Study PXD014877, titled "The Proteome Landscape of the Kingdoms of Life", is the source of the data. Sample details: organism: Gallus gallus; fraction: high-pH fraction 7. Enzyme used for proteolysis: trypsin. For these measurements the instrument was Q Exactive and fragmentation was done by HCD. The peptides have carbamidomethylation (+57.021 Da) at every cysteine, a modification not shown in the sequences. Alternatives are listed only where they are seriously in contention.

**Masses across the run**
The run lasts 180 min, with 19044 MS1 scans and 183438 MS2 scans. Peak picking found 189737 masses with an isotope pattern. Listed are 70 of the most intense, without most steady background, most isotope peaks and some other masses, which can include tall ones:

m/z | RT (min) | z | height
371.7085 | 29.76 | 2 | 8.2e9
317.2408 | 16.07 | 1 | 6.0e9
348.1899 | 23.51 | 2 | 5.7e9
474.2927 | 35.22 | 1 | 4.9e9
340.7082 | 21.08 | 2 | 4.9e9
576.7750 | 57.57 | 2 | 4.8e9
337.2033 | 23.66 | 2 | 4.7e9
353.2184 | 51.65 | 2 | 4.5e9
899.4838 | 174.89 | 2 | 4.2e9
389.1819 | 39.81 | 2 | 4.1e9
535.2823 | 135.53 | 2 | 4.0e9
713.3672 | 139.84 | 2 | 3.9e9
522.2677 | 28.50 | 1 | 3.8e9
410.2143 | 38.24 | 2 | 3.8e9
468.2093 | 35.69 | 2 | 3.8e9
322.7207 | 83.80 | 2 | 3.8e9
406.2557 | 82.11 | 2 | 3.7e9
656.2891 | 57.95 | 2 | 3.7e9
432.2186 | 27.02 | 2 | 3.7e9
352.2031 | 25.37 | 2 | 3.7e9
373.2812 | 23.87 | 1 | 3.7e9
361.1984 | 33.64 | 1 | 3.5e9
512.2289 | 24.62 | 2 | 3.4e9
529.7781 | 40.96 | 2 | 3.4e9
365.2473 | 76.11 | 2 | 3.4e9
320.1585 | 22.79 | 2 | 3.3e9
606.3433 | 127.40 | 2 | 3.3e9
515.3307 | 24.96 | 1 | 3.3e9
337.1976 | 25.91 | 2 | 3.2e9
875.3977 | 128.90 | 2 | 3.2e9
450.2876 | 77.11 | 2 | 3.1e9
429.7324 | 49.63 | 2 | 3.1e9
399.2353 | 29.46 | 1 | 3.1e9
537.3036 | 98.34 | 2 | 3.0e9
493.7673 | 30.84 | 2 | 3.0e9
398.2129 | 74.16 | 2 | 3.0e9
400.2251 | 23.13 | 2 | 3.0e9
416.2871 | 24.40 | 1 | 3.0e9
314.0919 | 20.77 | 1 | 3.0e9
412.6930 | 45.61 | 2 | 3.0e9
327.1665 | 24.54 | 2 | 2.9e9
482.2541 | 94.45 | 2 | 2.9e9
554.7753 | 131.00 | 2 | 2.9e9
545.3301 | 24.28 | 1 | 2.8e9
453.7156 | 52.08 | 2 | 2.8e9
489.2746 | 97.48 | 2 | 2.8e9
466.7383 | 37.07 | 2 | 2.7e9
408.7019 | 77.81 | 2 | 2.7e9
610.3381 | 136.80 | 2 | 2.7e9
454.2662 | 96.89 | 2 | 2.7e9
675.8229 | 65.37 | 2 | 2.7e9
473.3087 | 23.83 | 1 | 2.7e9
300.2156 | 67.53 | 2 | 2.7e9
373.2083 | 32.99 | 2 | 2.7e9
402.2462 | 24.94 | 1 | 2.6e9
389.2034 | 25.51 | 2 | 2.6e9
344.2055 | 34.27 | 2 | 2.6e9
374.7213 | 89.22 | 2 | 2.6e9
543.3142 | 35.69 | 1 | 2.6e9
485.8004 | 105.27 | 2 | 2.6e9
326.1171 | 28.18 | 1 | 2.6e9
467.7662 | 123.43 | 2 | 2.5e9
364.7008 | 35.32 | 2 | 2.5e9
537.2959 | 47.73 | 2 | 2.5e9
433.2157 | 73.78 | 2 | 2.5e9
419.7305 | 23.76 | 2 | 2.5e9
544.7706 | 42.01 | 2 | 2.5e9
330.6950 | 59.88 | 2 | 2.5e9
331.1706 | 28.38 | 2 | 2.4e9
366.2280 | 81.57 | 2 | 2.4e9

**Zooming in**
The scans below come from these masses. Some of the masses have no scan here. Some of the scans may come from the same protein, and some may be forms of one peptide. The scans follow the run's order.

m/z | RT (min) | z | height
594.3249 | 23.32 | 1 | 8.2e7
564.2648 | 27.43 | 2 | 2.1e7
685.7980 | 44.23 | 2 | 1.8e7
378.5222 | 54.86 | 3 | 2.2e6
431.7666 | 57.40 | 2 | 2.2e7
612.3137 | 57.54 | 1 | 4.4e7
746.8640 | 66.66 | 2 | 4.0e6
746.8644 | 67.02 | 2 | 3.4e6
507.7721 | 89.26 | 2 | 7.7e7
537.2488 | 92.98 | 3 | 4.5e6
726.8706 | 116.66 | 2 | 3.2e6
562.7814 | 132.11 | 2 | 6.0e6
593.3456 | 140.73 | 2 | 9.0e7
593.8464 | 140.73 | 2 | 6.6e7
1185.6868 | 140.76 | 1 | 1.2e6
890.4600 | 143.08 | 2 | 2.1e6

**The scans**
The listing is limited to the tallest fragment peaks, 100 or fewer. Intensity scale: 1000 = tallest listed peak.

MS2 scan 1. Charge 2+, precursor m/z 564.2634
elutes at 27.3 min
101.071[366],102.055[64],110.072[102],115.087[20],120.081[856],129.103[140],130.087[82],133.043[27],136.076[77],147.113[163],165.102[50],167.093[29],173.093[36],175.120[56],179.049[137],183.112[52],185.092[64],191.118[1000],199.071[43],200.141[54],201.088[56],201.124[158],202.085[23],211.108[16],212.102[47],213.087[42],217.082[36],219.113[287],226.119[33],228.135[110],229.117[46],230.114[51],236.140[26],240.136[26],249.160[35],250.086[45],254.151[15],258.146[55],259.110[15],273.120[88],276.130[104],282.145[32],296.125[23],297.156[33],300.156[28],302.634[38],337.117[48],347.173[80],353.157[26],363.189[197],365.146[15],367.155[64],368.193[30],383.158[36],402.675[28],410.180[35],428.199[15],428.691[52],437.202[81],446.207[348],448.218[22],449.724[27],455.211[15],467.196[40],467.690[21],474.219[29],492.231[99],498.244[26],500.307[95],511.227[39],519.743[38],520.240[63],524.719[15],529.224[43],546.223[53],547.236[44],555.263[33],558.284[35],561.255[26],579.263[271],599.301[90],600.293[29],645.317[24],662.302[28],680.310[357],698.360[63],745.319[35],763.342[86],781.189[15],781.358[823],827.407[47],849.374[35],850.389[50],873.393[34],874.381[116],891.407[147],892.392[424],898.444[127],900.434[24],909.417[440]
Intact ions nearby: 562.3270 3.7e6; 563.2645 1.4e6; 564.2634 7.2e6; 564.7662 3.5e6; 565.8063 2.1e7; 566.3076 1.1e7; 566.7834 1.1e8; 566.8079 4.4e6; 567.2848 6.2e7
Assignment: AFQTTSESEK
P(correct): 99%
Runners-up: none
Identified fragments: {"y1 +K": 147.113, "y3 +SE": 363.189, "y4 +E": 492.231, "y5 +S": 579.263, "y6 +T": 680.310, "y7 +T": 781.358, "y8 +Q": 909.417, "y8(2+)": 455.211, "b2 +AF": 219.113, "b3 +Q": 347.173, "b4 +T": 448.218, "y1-H2O": 129.103, "y1-NH3": 130.087, "y2-H2O": 258.146, "y4-H2O": 474.219, "y5-H2O": 561.255, "y6-H2O": 662.302, "y7-H2O": 763.342, "y8-H2O": 891.407, "y8-NH3": 892.392, "y8-H2O(2+)": 446.207, "y9-H2O(2+)": 519.743, "a2": 191.118, "precursor-H2O(2+)": 555.263, "int SE-H2O": 199.071, "int QT-H2O": 212.102, "int SE": 217.082, "int QT": 230.114, "imm. Q": 101.071, "imm. E": 102.055, "imm. F": 120.081}

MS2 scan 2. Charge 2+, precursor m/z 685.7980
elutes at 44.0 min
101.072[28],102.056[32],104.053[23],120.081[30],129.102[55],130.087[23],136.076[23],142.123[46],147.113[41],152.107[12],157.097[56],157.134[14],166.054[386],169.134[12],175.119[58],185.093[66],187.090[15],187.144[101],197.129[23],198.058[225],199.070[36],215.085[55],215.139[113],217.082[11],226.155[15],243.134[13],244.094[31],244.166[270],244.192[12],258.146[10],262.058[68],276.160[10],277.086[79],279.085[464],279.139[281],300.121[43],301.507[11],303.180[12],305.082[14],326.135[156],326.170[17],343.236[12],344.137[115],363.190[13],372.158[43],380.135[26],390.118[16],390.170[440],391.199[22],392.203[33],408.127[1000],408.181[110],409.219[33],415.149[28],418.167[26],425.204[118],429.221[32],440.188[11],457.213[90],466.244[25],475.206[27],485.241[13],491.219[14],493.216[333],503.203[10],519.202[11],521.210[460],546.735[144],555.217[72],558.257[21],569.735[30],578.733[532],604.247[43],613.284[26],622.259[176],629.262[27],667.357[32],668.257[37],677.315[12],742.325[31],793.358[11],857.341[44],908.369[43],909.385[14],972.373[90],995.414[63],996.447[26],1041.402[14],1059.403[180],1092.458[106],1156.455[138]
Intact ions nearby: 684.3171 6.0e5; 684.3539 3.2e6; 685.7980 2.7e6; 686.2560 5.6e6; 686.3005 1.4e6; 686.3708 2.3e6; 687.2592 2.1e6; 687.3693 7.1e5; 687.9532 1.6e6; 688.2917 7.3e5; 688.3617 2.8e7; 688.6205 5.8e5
Assignment: LTPSDDEM(ox)YQR
P(correct): 99%
Runners-up: none
Identified fragments: {"y1 +R": 175.119, "y2 +Q": 303.180, "y3 +Y": 466.244, "y4 +M(ox)": 613.284, "y5 +E": 742.325, "y6 +D": 857.341, "y7 +D": 972.373, "y8 +S": 1059.403, "y9 +P": 1156.455, "y9(2+)": 578.733, "y10(2+) +T": 629.262, "b2 +LT": 215.139, "y8-CH4SO": 995.414, "y8-H2O": 1041.402, "y8-H2O(2+)": 521.210, "y9-CH4SO": 1092.458, "y9-CH4SO(2+)": 546.735, "y9-H2O(2+)": 569.735, "b2-H2O": 197.129, "a2": 187.144, "int PSD": 300.121, "int PSDD": 415.149, "imm. Q": 101.072, "imm. E": 102.056, "imm. M": 104.053, "imm. Y": 136.076}

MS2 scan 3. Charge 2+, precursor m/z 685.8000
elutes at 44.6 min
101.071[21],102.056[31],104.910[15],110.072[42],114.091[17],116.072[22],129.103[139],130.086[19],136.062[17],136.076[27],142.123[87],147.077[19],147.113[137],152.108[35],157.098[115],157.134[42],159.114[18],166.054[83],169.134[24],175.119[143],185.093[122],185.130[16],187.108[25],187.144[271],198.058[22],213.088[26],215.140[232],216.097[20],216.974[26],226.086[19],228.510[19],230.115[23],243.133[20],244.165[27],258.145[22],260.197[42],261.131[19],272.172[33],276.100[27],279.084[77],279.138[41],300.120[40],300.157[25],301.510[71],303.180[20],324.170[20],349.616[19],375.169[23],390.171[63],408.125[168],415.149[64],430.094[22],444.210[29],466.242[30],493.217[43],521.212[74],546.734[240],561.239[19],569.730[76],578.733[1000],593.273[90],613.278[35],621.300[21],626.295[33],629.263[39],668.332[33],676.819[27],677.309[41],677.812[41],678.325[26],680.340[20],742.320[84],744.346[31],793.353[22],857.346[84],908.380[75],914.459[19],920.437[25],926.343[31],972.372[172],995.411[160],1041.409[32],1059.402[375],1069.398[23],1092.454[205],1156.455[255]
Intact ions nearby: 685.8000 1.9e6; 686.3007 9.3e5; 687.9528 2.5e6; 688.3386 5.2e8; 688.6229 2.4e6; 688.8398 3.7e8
Same precursor as scan 2. Shared peaks include that scan's y4, y5, y6, y7, y8, y9, y9(2+) and y10(2+).
Assignment: LTPSDDEM(ox)YQR
P(correct): 99%
Runners-up: none
Identified fragments: {"y1 +R": 175.119, "y2 +Q": 303.180, "y3 +Y": 466.242, "y4 +M(ox)": 613.278, "y5 +E": 742.320, "y6 +D": 857.346, "y7 +D": 972.372, "y8 +S": 1059.402, "y9 +P": 1156.455, "y9(2+)": 578.733, "y10(2+) +T": 629.263, "b2 +LT": 215.140, "y5-CH4SO": 678.325, "y6-CH4SO": 793.353, "y7-CH4SO": 908.380, "y8-CH4SO": 995.411, "y8-H2O": 1041.409, "y9-CH4SO": 1092.454, "y9-CH4SO(2+)": 546.734, "y9-H2O(2+)": 569.730, "a2": 187.144, "int PS-CO": 157.098, "int PS": 185.093, "int PSD": 300.120, "int PSDD": 415.149, "imm. Q": 101.071, "imm. E": 102.056, "imm. Y": 136.076}

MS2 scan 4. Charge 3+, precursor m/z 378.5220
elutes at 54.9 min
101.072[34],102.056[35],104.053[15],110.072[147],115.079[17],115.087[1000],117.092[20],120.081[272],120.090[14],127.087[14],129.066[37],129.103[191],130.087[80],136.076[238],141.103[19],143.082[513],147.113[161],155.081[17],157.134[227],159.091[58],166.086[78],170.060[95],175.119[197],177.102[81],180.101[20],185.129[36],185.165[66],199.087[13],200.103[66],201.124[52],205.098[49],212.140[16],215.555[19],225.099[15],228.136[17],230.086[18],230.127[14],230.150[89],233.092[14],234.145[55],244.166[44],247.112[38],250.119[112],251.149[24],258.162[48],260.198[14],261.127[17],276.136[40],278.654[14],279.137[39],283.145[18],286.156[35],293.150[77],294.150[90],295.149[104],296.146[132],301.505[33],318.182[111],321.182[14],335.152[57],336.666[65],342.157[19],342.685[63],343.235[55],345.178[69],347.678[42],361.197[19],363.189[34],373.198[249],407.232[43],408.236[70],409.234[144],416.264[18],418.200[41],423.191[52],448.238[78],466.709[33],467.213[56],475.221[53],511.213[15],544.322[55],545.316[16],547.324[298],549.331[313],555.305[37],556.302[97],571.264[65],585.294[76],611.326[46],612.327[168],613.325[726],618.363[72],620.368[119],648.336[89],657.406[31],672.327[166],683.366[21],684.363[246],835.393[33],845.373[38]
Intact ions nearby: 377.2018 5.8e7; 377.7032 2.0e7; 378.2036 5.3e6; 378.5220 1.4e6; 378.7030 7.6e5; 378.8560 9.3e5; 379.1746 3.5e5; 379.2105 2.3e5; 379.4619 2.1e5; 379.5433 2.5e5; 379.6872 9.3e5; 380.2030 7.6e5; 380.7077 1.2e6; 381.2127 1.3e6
Assignment: ALNYSHLCR
P(correct): 99%
Runners-up: none
Identified fragments: {"y1 +R": 175.119, "y2 +C": 335.152, "y3 +L": 448.238, "y4 +H": 585.294, "y4(2+)": 293.150, "y5 +S": 672.327, "y5(2+)": 336.666, "y6 +Y": 835.393, "y6(2+)": 418.200, "y6(3+)": 279.137, "y7(2+) +N": 475.221, "b2 +AL": 185.129, "y7-NH3(2+)": 466.709, "a2": 157.134, "imm. H": 110.072, "imm. Y": 136.076}

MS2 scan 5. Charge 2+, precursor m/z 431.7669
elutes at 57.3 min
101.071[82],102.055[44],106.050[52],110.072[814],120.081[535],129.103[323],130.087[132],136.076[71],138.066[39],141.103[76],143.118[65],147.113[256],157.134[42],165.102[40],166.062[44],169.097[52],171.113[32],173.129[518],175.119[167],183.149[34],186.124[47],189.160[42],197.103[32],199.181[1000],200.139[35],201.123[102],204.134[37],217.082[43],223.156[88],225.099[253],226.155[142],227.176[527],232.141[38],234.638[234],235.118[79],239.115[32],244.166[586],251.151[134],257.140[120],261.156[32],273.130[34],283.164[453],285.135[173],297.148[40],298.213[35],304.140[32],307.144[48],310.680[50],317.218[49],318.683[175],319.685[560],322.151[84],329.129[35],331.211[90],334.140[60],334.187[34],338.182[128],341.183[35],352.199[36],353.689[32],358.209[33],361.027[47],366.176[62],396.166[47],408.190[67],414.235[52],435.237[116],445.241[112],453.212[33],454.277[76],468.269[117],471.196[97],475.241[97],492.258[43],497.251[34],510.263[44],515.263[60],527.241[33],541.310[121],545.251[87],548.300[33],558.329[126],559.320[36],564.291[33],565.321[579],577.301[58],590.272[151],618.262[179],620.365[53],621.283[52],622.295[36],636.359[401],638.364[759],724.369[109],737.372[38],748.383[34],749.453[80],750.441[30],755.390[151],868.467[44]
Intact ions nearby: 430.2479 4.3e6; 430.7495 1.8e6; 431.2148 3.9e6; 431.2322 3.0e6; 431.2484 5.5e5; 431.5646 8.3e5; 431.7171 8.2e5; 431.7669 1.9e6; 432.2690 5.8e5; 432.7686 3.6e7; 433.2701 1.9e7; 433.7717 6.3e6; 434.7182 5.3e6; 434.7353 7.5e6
Assignment: LLAPHVGR
P(correct): 95%
Runners-up: none
Identified fragments: {"y1 +R": 175.119, "y2 +G": 232.141, "y3 +V": 331.211, "y4 +H": 468.269, "y4(2+)": 234.638, "y5 +P": 565.321, "y5(2+)": 283.164, "y6 +A": 636.359, "y6(2+)": 318.683, "b2 +LL": 227.176, "b3 +A": 298.213, "y5-NH3": 548.300, "a2": 199.181, "int PHV": 334.187, "imm. H": 110.072}

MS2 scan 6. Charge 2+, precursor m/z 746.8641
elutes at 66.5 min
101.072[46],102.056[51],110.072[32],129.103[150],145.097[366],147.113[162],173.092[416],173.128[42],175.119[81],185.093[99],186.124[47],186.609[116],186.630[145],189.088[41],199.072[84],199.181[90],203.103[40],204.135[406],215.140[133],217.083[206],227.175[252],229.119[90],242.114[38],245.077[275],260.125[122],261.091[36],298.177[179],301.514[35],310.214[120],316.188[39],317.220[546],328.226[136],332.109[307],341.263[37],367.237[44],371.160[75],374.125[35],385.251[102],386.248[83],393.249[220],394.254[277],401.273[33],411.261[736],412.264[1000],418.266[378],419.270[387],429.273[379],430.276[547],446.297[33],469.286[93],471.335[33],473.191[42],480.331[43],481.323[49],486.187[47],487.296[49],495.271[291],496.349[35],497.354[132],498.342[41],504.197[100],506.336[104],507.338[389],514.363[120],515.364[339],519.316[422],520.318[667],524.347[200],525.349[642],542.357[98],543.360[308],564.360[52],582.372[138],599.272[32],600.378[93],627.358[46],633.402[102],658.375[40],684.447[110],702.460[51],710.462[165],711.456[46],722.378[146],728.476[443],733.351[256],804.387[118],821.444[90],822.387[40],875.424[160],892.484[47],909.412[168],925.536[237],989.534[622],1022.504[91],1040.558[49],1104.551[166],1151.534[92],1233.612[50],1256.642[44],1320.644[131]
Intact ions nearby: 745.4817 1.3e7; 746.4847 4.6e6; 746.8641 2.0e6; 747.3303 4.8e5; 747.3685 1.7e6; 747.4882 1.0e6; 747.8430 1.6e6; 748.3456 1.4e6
Assignment: TASEDPAVM(ox)ETVVK
P(correct): 99%
Runners-up: none
Identified fragments: {"y1 +K": 147.113, "y4 +TVV": 446.297, "y6 +M(ox)E": 722.378, "y7 +V": 821.444, "y8 +A": 892.484, "y9 +P": 989.534, "y9(2+)": 495.271, "y10 +D": 1104.551, "y11 +E": 1233.612, "y12 +S": 1320.644, "b2 +TA": 173.092, "b3 +S": 260.125, "b5 +ED": 504.197, "y1-H2O": 129.103, "y3-NH3": 328.226, "y4-NH3": 429.273, "y6-CH4SO": 658.375, "y9-CH4SO": 925.536, "y10-CH4SO": 1040.558, "y12-CH4SO": 1256.642, "b3-H2O": 242.114, "b4-H2O": 371.160, "b5-H2O": 486.187, "a2": 145.097, "imm. E": 102.056}
Another precursor seems to contribute: DEVEISTDGSTVDK, 2+, precursor 747.84. Ions: b2 245.077, b4 473.191, y8 822.387, y9 909.412, y10 1022.504

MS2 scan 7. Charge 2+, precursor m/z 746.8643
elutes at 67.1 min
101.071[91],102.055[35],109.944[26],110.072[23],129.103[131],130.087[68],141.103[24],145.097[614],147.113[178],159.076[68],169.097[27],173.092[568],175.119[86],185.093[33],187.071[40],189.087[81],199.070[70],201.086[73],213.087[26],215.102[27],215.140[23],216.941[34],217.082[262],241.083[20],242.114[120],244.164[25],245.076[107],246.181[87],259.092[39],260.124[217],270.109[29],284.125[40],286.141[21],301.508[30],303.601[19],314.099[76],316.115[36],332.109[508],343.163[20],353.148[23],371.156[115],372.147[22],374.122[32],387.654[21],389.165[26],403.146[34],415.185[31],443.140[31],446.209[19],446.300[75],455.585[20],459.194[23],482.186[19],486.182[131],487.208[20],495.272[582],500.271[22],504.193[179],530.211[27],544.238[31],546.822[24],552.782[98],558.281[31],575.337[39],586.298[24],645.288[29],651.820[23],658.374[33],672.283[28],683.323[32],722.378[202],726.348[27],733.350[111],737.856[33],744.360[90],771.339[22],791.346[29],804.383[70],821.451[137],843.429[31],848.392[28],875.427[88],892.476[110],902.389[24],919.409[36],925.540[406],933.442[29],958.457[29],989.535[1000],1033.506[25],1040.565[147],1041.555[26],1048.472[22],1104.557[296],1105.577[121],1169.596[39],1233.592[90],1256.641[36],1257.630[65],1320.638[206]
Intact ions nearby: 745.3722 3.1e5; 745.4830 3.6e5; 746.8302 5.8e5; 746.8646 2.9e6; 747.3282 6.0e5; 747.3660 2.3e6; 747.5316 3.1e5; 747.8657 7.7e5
Same precursor as scan 6. Recurring here: scan 6's y6, y7, y8, y9, y9(2+), y10, y11 and y12.
Assignment: TASEDPAVM(ox)ETVVK
P(correct): 99%
Runners-up: none
Identified fragments: {"y1 +K": 147.113, "y2 +V": 246.181, "y4 +TV": 446.300, "y5 +E": 575.337, "y6 +M(ox)": 722.378, "y7 +V": 821.451, "y8 +A": 892.476, "y9 +P": 989.535, "y9(2+)": 495.272, "y10 +D": 1104.557, "y10(2+)": 552.782, "y11 +E": 1233.592, "y12 +S": 1320.638, "b2 +TA": 173.092, "b3 +S": 260.124, "b4 +E": 389.165, "b5 +D": 504.193, "b7 +PA": 672.283, "b8 +V": 771.339, "y1-H2O": 129.103, "y1-NH3": 130.087, "y6-CH4SO": 658.374, "y9-CH4SO": 925.540, "y10-CH4SO": 1040.565, "y11-CH4SO": 1169.596, "y12-CH4SO": 1256.641, "y12-H2O(2+)": 651.820, "b3-H2O": 242.114, "b4-H2O": 371.156, "b5-H2O": 486.182, "a2": 145.097, "precursor-H2O(2+)": 737.856, "int PA-CO": 141.103, "int AS": 159.076, "int PA": 169.097, "int DP-CO": 185.093, "int SE-CO": 189.087, "int SE-H2O": 199.070, "int DP": 213.087, "int SE": 217.082, "int ED": 245.076, "int DPA": 284.125, "int SED-H2O": 314.099, "int SED": 332.109, "int ASED": 403.146, "int PAVM(ox)ET": 645.288, "imm. E": 102.055}

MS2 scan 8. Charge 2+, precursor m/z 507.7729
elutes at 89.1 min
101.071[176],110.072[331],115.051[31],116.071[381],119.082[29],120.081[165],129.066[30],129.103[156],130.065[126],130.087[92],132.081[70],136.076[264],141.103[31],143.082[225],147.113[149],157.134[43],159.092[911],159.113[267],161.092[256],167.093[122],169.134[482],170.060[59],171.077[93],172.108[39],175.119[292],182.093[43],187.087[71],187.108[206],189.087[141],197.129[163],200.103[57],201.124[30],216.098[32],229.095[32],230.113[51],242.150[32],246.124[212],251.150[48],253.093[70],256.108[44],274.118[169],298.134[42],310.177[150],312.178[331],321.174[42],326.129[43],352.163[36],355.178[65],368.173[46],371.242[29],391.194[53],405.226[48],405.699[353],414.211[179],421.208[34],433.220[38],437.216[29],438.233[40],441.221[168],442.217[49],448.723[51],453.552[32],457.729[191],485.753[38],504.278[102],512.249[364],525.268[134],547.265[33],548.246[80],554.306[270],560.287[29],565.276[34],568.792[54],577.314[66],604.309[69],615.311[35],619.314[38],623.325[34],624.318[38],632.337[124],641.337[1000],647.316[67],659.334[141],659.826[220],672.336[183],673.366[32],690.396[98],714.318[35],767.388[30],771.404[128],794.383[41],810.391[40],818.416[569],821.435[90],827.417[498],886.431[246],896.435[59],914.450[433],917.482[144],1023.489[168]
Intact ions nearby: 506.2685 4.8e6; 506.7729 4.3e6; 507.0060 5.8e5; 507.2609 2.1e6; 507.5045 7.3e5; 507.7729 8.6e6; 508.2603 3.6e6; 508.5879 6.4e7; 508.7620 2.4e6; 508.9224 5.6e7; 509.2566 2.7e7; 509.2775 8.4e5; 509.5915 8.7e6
Assignment: PVWQLSER
P(correct): 90%
Runners-up: none
Identified fragments: {"y1 +R": 175.119, "y3 +SE": 391.194, "y4 +L": 504.278, "y5 +Q": 632.337, "y6 +W": 818.416, "y7 +V": 917.482, "b2 +PV": 197.129, "y5-NH3": 615.311, "a2": 169.134, "int VWQ": 414.211, "imm. Q": 101.071, "imm. W": 159.092}

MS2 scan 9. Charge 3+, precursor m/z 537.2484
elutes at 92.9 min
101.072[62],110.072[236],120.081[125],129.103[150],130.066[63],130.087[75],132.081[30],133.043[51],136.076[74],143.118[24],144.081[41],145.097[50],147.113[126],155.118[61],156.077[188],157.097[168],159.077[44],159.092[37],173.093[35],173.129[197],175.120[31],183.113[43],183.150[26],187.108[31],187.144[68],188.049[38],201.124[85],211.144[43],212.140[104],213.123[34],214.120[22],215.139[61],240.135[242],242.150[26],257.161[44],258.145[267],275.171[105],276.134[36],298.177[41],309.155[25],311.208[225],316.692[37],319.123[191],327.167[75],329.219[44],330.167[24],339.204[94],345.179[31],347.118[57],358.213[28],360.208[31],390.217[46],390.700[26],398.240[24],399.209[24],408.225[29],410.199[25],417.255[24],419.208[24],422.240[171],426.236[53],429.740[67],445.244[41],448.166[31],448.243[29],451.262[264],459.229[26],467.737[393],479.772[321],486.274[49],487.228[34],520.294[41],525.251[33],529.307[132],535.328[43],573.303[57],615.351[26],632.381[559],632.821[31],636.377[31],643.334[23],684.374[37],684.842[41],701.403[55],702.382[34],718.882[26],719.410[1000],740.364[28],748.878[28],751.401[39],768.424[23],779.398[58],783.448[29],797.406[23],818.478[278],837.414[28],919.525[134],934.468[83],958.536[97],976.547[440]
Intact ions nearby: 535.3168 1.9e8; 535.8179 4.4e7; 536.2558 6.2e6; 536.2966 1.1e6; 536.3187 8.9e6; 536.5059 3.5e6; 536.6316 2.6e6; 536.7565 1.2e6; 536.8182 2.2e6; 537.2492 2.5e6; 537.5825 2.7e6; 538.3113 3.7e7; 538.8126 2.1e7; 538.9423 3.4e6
Assignment: CWTLDPGHRPSFH
P(correct): 98%
Runners-up: none
Identified fragments: {"y1 +H": 156.077, "y4 +PSF": 487.228, "y5 +R": 643.334, "y6(2+) +H": 390.700, "y7 +G": 837.414, "y7(2+)": 419.208, "y8 +P": 934.468, "y8(2+)": 467.737, "y9(2+) +D": 525.251, "b2 +CW": 347.118, "b3 +T": 448.166, "y8-NH3(2+)": 459.229, "a1": 133.043, "a2": 319.123, "imm. H": 110.072, "imm. F": 120.081, "imm. W": 159.092}

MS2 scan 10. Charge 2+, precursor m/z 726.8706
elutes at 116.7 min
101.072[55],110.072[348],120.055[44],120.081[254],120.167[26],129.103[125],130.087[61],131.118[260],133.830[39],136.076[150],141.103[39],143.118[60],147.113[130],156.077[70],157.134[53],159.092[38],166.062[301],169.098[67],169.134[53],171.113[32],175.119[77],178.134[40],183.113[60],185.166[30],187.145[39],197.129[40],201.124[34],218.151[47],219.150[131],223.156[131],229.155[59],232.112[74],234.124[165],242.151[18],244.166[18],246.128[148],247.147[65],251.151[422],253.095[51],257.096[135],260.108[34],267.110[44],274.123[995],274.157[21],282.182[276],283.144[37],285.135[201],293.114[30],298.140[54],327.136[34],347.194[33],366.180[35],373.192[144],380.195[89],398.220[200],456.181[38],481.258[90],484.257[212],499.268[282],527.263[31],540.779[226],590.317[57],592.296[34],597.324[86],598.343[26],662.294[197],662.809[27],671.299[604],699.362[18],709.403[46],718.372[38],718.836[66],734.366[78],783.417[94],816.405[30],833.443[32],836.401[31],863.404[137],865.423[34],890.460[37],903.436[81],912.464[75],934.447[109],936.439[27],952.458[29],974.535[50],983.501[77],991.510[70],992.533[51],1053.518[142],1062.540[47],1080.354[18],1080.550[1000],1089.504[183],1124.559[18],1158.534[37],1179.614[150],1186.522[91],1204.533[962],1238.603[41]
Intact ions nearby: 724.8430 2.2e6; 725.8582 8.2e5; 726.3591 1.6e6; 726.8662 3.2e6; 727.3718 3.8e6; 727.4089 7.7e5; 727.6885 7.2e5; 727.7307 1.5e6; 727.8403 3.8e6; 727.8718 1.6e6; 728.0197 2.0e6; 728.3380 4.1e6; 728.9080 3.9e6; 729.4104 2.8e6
Assignment: LCVPAEWIHEAK
P(correct): 99%
Runners-up: none
Identified fragments: {"y1 +K": 147.113, "y2 +A": 218.151, "y3 +E": 347.194, "y4 +H": 484.257, "y6 +WI": 783.417, "y7 +E": 912.464, "y8 +A": 983.501, "y9 +P": 1080.550, "y9(2+)": 540.779, "y10 +V": 1179.614, "y10(2+)": 590.317, "b2 +LC": 274.123, "b3 +V": 373.192, "y1-H2O": 129.103, "y1-NH3": 130.087, "y2-NH3": 201.124, "y9-H2O": 1062.540, "a2": 246.128, "int PAE": 298.140, "int IHE": 380.195, "int PAEWIH": 734.366, "imm. H": 110.072, "imm. W": 159.092}

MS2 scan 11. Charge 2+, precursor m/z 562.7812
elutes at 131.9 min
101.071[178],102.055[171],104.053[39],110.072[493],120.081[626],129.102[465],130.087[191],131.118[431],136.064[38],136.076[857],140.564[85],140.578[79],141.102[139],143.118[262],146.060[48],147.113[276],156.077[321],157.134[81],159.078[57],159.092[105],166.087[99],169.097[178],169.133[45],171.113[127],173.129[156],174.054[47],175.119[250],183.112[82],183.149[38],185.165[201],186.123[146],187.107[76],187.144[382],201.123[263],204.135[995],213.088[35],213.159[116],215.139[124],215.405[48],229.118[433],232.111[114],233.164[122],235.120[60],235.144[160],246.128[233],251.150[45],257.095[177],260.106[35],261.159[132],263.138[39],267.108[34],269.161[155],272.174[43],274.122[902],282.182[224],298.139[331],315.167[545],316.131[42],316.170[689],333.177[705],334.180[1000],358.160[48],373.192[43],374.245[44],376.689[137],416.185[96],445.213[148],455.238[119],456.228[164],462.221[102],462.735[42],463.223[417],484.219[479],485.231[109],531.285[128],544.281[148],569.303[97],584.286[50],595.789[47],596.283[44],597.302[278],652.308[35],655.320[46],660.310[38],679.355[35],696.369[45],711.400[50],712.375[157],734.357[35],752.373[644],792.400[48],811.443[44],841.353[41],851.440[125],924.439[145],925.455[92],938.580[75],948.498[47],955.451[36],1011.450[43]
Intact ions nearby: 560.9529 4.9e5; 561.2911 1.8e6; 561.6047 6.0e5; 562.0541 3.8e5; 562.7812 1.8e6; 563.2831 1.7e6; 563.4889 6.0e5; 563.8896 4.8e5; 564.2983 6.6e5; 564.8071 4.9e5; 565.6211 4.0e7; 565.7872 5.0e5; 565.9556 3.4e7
Against scan 10, this peptide measures about 328.18 Da lighter. The peaks in common include scan 10's b2 and b3. Moved by the same mass: that scan's y4 to 156.077 (y1 here), y6 to 455.238 (y3 here), y7 to 584.286 (y4 here), y8 to 655.320 (y5 here), y9 to 752.373 (y6 here).
Assignment: LCVPAEWIH
P(correct): 99%
Runners-up: none
Identified fragments: {"y1 +H": 156.077, "y2 +I": 269.161, "y3 +W": 455.238, "y4 +E": 584.286, "y5 +A": 655.320, "y6 +P": 752.373, "y6(2+)": 376.689, "y7 +V": 851.440, "b2 +LC": 274.122, "b3 +V": 373.192, "y2-H2O": 251.150, "y6-H2O": 734.357, "b6-H2O": 652.308, "a2": 246.128, "imm. E": 102.055, "imm. H": 110.072, "imm. W": 159.092}

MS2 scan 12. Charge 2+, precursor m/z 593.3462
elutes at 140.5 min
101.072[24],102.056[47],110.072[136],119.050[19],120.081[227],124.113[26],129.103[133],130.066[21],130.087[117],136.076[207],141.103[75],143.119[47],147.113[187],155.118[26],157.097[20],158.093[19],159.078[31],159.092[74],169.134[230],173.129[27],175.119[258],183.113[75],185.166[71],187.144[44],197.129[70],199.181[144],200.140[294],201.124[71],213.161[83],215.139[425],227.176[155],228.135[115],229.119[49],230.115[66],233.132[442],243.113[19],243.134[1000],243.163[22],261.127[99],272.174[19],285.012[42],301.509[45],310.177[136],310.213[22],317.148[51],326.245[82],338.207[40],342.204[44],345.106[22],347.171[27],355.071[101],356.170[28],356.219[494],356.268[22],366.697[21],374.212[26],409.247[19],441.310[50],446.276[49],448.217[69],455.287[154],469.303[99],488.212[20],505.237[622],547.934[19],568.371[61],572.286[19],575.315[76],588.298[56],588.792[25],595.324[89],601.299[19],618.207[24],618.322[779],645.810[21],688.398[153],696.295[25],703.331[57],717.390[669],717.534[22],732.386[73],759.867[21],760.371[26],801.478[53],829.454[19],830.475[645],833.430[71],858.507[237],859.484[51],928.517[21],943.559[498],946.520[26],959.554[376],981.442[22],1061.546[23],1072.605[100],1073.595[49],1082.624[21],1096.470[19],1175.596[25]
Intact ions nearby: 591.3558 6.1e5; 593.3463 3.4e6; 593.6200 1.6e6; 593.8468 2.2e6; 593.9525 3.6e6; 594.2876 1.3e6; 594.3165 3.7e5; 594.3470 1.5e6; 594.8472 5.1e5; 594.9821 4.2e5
Assignment: IEILVLGTGDR
P(correct): 99%
Runners-up: none
Identified fragments: {"y1 +R": 175.119, "y3 +GD": 347.171, "y4 +T": 448.217, "y5 +G": 505.237, "y6 +L": 618.322, "y7 +V": 717.390, "y8 +L": 830.475, "y9 +I": 943.559, "y10 +E": 1072.605, "b2 +IE": 243.134, "b3 +I": 356.219, "b4 +L": 469.303, "b5 +V": 568.371, "y1-NH3": 158.093, "y5-NH3": 488.212, "y6-NH3": 601.299, "b3-H2O": 338.207, "a2": 215.139, "a4": 441.310, "int GT": 159.078, "int LV-CO": 185.166, "int IL-CO": 199.181, "int LV": 213.161, "int IL": 227.176, "int ILV": 326.245, "int EILV": 455.287, "imm. E": 102.056}

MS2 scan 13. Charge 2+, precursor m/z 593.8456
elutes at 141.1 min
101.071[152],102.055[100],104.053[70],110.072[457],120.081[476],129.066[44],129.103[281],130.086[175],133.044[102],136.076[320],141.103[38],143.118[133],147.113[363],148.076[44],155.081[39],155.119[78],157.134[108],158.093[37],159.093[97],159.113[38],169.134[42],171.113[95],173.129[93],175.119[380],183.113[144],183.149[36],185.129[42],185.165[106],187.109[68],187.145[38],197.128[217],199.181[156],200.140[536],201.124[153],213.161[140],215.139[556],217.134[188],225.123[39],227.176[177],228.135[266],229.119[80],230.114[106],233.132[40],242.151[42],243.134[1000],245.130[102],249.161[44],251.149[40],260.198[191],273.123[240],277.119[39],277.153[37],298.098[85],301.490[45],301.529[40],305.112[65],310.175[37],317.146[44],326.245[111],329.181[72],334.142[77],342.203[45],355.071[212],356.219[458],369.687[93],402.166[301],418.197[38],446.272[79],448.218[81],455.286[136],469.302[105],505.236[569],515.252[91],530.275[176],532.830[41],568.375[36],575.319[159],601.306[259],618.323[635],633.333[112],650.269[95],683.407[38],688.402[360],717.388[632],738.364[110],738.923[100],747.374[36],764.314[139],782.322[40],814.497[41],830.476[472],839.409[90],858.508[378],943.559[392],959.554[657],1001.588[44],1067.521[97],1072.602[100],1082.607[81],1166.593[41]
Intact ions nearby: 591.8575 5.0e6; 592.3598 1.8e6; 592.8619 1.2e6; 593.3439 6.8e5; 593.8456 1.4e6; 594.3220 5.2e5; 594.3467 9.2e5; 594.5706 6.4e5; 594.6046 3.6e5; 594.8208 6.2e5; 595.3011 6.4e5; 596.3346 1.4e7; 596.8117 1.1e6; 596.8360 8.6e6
Assignment: IEILVLGTGDR with an M+1 precursor
P(correct): 99%
Runners-up: none
Identified fragments: {"y1 +R": 175.119, "y4 +TGD": 448.218, "y5 +G": 505.236, "y6 +L": 618.323, "y7 +V": 717.388, "y8 +L": 830.476, "y9 +I": 943.559, "y10 +E": 1072.602, "b2 +IE": 243.134, "b3 +I": 356.219, "b4 +L": 469.302, "b5 +V": 568.375, "y1-NH3": 158.093, "y2-NH3": 273.123, "b2-H2O": 225.123, "a2": 215.139, "int ILV": 326.245, "int LGTG": 329.181, "int EILV": 455.286, "imm. E": 102.055}

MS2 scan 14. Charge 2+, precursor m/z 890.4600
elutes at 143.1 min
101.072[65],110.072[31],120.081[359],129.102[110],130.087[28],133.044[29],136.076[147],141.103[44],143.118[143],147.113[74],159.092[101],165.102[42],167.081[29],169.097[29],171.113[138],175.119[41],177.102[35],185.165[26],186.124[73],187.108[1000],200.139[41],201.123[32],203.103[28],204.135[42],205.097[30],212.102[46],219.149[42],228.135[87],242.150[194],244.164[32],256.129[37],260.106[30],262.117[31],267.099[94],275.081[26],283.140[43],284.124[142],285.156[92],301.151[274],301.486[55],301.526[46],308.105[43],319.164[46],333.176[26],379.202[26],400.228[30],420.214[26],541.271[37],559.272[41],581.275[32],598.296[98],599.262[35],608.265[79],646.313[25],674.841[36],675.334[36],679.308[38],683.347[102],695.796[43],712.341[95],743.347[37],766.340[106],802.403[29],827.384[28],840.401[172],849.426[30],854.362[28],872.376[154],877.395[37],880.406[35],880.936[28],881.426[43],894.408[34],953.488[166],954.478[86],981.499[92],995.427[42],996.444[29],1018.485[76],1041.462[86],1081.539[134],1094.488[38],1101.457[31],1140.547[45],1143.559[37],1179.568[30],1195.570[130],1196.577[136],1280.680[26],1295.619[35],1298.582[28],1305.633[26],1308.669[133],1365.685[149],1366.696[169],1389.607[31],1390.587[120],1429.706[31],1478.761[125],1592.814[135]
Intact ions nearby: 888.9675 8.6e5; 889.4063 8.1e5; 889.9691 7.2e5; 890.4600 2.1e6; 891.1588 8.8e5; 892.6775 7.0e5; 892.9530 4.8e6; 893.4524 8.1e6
Assignment: unidentified

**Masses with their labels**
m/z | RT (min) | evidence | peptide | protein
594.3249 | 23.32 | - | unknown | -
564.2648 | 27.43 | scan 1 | AFQTTSESEK | NUP98
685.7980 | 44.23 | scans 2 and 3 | LTPSDDEM(ox)YQR | NDUFAF3
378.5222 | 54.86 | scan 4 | ALNYSHLCR | NUP98
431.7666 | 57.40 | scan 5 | LLAPHVGR | NUP98
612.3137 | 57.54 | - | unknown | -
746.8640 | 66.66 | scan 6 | TASEDPAVM(ox)ETVVK | NUP98
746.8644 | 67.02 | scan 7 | TASEDPAVM(ox)ETVVK | NUP98
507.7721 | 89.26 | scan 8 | PVWQLSER | NUP98
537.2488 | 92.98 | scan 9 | CWTLDPGHRPSFH | CSK
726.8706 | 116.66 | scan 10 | LCVPAEWIHEAK | NUP98
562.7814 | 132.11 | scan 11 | LCVPAEWIH | NUP98
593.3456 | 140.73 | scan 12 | IEILVLGTGDR | NDUFAF3
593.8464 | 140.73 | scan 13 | IEILVLGTGDR with an M+1 precursor | NDUFAF3
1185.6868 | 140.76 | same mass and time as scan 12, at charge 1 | IEILVLGTGDR | NDUFAF3
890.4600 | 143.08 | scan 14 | unknown | -

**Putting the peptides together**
- Scans 1, 4, 5, 6, 7, 8, 10 and 11: 7 peptides of Nuclear pore complex protein Nup98-Nup96 (NUP98, A0A8V0XI70). These scans cover residues 1251-1264, 1403-1410, 1449-1458, 1531-1539, 1606-1617 and 1779-1786 of its 1814 residues.
- Scans 2, 3, 12 and 13: 2 peptides of NADH dehydrogenase [ubiquinone] 1 alpha subcomplex assembly factor 3 (NDUFAF3, A0A8V0Z892). These scans cover residues 26-36 and 94-104 of its 167 residues.